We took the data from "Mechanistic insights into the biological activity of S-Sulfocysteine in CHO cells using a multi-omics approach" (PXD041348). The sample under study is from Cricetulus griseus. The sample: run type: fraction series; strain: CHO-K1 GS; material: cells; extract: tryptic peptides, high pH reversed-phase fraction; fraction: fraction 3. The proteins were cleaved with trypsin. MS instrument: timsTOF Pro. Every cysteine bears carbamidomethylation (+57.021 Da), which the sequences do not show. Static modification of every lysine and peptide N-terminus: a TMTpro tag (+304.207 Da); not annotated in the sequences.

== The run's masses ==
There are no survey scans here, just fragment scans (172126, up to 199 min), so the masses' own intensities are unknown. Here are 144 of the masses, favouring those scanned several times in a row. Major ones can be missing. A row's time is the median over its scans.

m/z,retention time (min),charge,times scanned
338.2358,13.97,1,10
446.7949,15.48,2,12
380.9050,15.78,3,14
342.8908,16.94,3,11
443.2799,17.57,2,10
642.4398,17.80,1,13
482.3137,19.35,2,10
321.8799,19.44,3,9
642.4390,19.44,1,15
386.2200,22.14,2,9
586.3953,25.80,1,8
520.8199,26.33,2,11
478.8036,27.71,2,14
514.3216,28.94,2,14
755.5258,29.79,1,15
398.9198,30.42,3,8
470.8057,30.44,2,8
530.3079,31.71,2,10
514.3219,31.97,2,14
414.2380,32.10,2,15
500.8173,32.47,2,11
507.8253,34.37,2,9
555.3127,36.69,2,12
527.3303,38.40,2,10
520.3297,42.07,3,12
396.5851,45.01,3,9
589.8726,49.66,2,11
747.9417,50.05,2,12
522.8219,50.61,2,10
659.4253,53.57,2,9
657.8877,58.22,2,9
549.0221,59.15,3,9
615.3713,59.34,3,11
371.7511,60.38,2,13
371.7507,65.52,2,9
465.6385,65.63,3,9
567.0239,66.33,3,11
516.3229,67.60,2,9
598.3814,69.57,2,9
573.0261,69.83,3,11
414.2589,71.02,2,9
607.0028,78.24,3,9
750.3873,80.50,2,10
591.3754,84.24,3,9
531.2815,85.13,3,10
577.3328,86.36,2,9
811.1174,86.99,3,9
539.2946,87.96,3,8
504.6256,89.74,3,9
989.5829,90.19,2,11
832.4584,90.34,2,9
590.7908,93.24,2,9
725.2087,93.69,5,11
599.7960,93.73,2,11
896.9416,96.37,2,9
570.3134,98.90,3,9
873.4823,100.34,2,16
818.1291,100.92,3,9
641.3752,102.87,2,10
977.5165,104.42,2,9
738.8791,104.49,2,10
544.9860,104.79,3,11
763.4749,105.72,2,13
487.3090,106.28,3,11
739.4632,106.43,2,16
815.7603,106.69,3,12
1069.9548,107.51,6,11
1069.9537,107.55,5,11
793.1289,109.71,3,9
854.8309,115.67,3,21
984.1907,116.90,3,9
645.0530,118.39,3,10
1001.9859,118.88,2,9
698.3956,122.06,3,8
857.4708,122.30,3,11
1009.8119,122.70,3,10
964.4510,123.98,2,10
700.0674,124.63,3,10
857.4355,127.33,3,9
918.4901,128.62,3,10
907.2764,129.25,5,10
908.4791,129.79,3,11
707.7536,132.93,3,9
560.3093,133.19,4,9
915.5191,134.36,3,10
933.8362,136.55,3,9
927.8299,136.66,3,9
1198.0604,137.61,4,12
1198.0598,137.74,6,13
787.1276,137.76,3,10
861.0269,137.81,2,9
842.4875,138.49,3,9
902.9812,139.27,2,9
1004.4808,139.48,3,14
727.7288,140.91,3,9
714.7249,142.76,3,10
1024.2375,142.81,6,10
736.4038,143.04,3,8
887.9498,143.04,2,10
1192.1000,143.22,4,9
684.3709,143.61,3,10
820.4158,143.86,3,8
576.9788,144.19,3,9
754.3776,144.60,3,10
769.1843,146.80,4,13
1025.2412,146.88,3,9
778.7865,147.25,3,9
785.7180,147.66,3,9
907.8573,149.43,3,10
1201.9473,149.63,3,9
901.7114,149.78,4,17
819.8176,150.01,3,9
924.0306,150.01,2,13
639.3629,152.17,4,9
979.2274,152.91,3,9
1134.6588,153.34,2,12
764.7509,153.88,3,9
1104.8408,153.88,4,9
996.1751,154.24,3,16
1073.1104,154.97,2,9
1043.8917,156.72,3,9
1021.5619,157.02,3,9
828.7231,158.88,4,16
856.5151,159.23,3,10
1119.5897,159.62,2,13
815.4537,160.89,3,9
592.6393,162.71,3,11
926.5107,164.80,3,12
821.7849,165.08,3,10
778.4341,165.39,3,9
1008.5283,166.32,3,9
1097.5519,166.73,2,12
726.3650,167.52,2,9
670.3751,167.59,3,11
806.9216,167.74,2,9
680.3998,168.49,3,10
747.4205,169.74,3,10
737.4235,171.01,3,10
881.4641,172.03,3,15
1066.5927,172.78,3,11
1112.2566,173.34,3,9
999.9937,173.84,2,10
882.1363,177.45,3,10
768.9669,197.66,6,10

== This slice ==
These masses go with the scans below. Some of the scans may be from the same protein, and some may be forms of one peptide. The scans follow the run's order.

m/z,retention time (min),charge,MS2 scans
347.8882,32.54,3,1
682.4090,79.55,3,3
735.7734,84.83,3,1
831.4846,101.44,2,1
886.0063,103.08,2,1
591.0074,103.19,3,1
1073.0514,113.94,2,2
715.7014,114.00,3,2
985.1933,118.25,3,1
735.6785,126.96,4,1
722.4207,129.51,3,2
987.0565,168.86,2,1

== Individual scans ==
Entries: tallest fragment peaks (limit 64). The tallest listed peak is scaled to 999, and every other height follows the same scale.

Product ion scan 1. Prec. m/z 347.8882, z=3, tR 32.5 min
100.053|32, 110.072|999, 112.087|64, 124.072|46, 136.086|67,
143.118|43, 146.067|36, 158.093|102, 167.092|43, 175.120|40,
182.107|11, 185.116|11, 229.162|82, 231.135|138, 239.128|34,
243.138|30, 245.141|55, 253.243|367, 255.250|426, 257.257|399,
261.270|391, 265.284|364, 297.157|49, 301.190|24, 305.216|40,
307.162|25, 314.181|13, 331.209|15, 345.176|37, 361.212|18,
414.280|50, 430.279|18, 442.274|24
Assignment: HAVVVGR - probable
Source protein: C-1-tetrahydrofolate synthase, cytoplasmic (A0A8C2QHC3)
Labelled peaks: imm H at 110.07, imm R-17 at 112.09, y1-17 at 158.09, y1 at 175.12, cleaved tag at 305.22, y3-17 at 314.18, y3 at 331.21, a1 at 414.28, y4 at 430.28, b1 at 442.27

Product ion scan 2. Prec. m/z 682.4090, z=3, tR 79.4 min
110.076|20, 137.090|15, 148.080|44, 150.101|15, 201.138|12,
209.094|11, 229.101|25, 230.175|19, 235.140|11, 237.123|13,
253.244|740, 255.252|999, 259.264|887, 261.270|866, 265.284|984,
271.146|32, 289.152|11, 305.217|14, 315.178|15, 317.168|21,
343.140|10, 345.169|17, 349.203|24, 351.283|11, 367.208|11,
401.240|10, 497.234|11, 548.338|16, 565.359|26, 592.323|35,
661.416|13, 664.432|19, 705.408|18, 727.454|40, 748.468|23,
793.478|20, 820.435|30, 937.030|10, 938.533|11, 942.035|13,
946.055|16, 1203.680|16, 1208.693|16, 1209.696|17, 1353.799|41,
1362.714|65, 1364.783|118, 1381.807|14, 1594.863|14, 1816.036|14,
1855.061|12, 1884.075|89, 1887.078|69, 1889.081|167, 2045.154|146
Assignment: TADLDKEVNK - probable
Source protein: C-1-tetrahydrofolate synthase, cytoplasmic (A0A8C2QHC3)
Labelled peaks: y2-17 at 548.34, y2 at 565.36, b3 at 592.32, y3 at 664.43, b4 at 705.41, y7^2 at 727.45, y4 at 793.48, b5 at 820.44, b7 at 1381.81, b9 at 1594.86

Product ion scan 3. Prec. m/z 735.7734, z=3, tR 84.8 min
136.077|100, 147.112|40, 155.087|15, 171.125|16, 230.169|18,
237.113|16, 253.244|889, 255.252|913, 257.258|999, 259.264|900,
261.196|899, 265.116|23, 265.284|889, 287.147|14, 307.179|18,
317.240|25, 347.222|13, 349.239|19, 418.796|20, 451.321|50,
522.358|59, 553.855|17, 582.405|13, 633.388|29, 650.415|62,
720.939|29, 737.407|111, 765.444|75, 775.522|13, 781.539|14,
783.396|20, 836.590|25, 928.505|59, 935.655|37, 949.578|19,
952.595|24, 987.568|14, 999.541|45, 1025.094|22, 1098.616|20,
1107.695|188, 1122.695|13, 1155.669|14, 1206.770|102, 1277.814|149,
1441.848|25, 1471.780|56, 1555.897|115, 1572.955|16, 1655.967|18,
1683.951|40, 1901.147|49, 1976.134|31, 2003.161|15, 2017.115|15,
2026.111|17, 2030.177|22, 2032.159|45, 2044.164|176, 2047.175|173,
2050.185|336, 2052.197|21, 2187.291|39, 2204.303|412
Assignment: KVVGDVAYDQAK - probable
Source protein: C-1-tetrahydrofolate synthase, cytoplasmic (A0A8C2QHC3)
Labelled peaks: imm Y at 136.08, b2^2 at 418.80, y1 at 451.32, y2 at 522.36, y3-17 at 633.39, y3 at 650.42, b8^2 at 720.94, y4 at 765.44, b2 at 836.59, y5 at 928.51, b3 at 935.66, y6 at 999.54, y7 at 1098.62, b5 at 1107.70, b6 at 1206.77, b7 at 1277.81, b9 at 1555.90, a10 at 1655.97, b10 at 1683.95

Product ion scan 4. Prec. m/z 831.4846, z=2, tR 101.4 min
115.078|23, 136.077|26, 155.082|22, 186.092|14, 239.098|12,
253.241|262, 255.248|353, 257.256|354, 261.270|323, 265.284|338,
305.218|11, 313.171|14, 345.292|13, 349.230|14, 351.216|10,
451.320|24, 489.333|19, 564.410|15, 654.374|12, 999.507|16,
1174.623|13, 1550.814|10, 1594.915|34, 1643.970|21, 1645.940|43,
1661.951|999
Assignment: TFTESEVLK - probable
Source protein: C-1-tetrahydrofolate synthase, cytoplasmic (A0A8C2QHC3)
Labelled peaks: y1 at 451.32, y2 at 564.41, b3 at 654.37, b6 at 999.51, precursor at 1661.95

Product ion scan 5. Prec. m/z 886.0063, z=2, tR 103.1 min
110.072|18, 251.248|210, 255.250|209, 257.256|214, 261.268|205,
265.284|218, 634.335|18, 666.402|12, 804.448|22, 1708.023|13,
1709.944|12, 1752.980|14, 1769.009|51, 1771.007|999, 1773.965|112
Assignment: DVDGLTSISAGK - probable
Source protein: C-1-tetrahydrofolate synthase, cytoplasmic (A0A8C2QHC3)
Labelled peaks: b3 at 634.34, y4 at 666.40, b5 at 804.45, precursor at 1771.01

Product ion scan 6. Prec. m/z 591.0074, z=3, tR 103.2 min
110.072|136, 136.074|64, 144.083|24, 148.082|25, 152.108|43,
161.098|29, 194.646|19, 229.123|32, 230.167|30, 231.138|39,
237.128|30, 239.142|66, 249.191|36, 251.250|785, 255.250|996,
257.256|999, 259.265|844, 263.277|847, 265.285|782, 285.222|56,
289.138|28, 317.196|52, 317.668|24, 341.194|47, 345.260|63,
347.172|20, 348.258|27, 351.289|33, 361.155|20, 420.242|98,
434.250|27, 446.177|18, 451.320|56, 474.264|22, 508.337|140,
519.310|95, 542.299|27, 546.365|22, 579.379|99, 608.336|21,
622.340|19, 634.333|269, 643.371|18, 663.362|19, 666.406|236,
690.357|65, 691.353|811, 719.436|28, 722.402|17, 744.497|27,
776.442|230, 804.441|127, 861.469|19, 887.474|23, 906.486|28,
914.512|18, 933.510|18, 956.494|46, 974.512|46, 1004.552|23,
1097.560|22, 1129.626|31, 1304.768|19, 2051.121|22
Same neutral mass as scan 5, in a different charge state and at about the same time. Recurring here: that scan's b3, b5 and y4.
Assignment: DVDGLTSISAGK - secure
Source protein: C-1-tetrahydrofolate synthase, cytoplasmic (A0A8C2QHC3)
Labelled peaks: b1 at 420.24, y1 at 451.32, y2 at 508.34, b2 at 519.31, y3 at 579.38, b3 at 634.33, a4 at 663.36, y4 at 666.41, b4 at 691.35, a5 at 776.44, b5 at 804.44, b6-18 at 887.47, b7-18 at 974.51

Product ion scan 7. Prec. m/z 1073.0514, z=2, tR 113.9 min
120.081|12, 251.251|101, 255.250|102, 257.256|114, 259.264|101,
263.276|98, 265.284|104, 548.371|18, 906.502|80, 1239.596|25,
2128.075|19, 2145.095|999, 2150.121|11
Assignment: GDLNDCFIPCTPK - uncertain
Source protein: C-1-tetrahydrofolate synthase, cytoplasmic (A0A8C2QHC3), if the peptide is right
Labelled peaks: imm F at 120.08, y2 at 548.37, y5 at 906.50, b8 at 1239.60, precursor at 2145.10

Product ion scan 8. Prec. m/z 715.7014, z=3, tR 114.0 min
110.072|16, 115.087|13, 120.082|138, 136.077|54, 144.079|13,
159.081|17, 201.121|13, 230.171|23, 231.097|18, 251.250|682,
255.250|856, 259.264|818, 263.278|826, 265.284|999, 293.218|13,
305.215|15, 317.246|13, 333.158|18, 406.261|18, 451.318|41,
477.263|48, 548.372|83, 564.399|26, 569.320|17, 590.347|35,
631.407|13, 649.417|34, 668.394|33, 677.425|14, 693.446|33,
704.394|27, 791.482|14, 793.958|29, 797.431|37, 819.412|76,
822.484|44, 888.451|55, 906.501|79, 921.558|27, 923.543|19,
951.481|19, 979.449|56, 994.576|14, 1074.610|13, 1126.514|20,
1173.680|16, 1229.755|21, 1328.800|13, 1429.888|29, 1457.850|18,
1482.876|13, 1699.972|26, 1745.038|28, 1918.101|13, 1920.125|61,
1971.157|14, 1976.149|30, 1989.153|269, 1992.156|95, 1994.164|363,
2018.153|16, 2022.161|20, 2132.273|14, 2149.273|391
Assignment: GDLNDCFIPCTPK - probable
Source protein: C-1-tetrahydrofolate synthase, cytoplasmic (A0A8C2QHC3)
Labelled peaks: imm F at 120.08, cleaved tag at 305.22, y1 at 451.32, b2 at 477.26, y2 at 548.37, b3 at 590.35, y3-18 at 631.41, y3 at 649.42, b4 at 704.39, b5 at 819.41, y5 at 906.50, b6 at 979.45, b7 at 1126.51

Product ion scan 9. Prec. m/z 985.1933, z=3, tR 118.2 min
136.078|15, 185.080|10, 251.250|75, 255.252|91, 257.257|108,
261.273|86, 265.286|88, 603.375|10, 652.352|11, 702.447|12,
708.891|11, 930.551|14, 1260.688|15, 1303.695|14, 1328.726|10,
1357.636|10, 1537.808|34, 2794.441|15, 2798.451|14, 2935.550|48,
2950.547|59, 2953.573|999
Assignment: AGAVVIDCGINYIPDDTKPNGR - probable
Source protein: C-1-tetrahydrofolate synthase, cytoplasmic (A0A8C2QHC3)
Labelled peaks: imm Y at 136.08, b4 at 603.38, y9^2 at 652.35, b5 at 702.45, y10^2 at 708.89, b7 at 930.55, b10 at 1260.69, y9 at 1303.70, b12 at 1537.81, precursor at 2953.57

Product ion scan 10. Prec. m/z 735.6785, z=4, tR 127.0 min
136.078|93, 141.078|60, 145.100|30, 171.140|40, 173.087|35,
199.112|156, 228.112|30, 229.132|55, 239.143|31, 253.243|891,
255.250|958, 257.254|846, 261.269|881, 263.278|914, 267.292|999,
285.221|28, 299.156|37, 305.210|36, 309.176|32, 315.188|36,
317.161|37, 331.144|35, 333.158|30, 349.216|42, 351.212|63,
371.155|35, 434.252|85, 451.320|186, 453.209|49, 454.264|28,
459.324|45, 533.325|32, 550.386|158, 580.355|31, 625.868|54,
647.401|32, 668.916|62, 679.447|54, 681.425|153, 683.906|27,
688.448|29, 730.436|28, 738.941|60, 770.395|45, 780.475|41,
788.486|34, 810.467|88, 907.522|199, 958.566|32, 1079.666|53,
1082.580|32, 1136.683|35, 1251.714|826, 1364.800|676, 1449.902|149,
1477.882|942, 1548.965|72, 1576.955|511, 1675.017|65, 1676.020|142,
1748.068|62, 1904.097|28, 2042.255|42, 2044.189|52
Assignment: EVNKGDILVVATGQPEMVK - secure
Source protein: C-1-tetrahydrofolate synthase, cytoplasmic (A0A8C2QHC3)
Labelled peaks: b1 at 434.25, y1 at 451.32, y5^2 at 454.26, b2 at 533.33, y2 at 550.39, y3 at 681.43, b8-18^2 at 730.44, y4 at 810.47, y5 at 907.52, b4 at 1079.67, b5 at 1136.68, b6 at 1251.71, b7 at 1364.80, b8 at 1477.88, b9 at 1576.96, b10 at 1676.02

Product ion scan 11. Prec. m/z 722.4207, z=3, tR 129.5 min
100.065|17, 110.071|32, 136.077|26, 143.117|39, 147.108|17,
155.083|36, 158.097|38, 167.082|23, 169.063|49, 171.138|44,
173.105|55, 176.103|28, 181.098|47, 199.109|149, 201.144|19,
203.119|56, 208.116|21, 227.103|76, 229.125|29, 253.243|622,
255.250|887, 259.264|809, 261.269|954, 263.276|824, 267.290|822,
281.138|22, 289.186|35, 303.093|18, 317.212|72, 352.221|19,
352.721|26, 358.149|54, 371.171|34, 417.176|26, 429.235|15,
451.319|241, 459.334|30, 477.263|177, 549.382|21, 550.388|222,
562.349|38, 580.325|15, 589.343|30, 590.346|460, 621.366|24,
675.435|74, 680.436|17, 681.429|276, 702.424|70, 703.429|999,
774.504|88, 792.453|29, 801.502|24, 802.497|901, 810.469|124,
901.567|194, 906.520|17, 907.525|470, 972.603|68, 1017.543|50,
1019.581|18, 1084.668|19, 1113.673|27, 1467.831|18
Against scan 10, this peptide measures about 774.44 Da lighter. Shared peaks include that scan's y1, y2, y3, y4 and y5. Moved by the same mass: that scan's b6 to 477.26 (b2 here), b7 to 590.35 (b3 here), b8 to 703.43 (b4 here), b9 to 802.50 (b5 here), b10 to 901.57 (b6 here).
Assignment: GDILVVATGQPEMVK - secure
Source protein: C-1-tetrahydrofolate synthase, cytoplasmic (A0A8C2QHC3)
Labelled peaks: y1 at 451.32, b2 at 477.26, y2 at 550.39, a3 at 562.35, b3 at 590.35, a4 at 675.44, y3 at 681.43, b4 at 703.43, a5 at 774.50, y4-18 at 792.45, b5 at 802.50, y4 at 810.47, b6 at 901.57, y5 at 907.53, b7 at 972.60

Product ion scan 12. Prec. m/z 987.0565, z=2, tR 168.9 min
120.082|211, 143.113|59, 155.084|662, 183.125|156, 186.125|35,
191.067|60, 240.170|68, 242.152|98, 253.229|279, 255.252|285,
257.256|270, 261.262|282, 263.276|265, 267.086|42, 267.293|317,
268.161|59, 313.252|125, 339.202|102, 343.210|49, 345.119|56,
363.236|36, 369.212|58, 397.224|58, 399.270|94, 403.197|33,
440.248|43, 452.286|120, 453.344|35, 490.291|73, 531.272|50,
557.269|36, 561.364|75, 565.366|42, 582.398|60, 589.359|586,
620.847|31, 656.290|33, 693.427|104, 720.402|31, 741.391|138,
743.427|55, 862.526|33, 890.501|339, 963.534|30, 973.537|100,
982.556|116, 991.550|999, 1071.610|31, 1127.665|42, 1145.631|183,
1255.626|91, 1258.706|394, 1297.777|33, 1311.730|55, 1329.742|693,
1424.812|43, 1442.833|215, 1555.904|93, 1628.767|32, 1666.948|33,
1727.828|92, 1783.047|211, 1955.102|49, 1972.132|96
Assignment: GQVPGFTPGLAILQVGD - secure
Source protein: C-1-tetrahydrofolate synthase, cytoplasmic (A0A8C2QHC3)
Labelled peaks: imm F at 120.08, y2 at 191.07, int(PGLA) at 339.20, int(TPGL) at 369.21, int(PGFT) at 403.20, int(PGLAI) at 452.29, b2 at 490.29, y5 at 531.27, int(PGFTPG) at 557.27, a3 at 561.36, int(PGLAIL) at 565.37, b3 at 589.36, b5 at 743.43, b6 at 890.50, b7-18 at 973.54, y10 at 982.56, b7 at 991.55, b9 at 1145.63, b10 at 1258.71, b11-18 at 1311.73, b11 at 1329.74, b12-18 at 1424.81, b12 at 1442.83, b13 at 1555.90, b14-17 at 1666.95, b15 at 1783.05

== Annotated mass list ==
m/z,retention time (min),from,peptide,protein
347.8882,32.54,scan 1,HAVVVGR,"C-1-tetrahydrofolate synthase, cytoplasmic (A0A8C2QHC3)"
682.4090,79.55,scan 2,TADLDKEVNK,"C-1-tetrahydrofolate synthase, cytoplasmic (A0A8C2QHC3)"
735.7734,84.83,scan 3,KVVGDVAYDQAK,"C-1-tetrahydrofolate synthase, cytoplasmic (A0A8C2QHC3)"
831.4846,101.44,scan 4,TFTESEVLK,"C-1-tetrahydrofolate synthase, cytoplasmic (A0A8C2QHC3)"
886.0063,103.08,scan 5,DVDGLTSISAGK,"C-1-tetrahydrofolate synthase, cytoplasmic (A0A8C2QHC3)"
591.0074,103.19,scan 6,DVDGLTSISAGK,"C-1-tetrahydrofolate synthase, cytoplasmic (A0A8C2QHC3)"
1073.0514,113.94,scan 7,GDLNDCFIPCTPK (uncertain),"C-1-tetrahydrofolate synthase, cytoplasmic (A0A8C2QHC3), if the peptide is right"
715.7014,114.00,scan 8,GDLNDCFIPCTPK,"C-1-tetrahydrofolate synthase, cytoplasmic (A0A8C2QHC3)"
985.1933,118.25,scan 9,AGAVVIDCGINYIPDDTKPNGR,"C-1-tetrahydrofolate synthase, cytoplasmic (A0A8C2QHC3)"
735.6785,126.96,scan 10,EVNKGDILVVATGQPEMVK,"C-1-tetrahydrofolate synthase, cytoplasmic (A0A8C2QHC3)"
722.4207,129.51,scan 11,GDILVVATGQPEMVK,"C-1-tetrahydrofolate synthase, cytoplasmic (A0A8C2QHC3)"
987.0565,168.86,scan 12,GQVPGFTPGLAILQVGD,"C-1-tetrahydrofolate synthase, cytoplasmic (A0A8C2QHC3)"

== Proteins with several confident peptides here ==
- Scans 1, 2, 3, 4, 5, 6, 8, 9, 10, 11 and 12: 10 peptides of C-1-tetrahydrofolate synthase, cytoplasmic (A0A8C2QHC3). These scans cover residues 29-45, 75-83, 123-134, 138-150, 167-173, 199-223 and 229-262 of its 936 residues. Scan 7 may belong here too.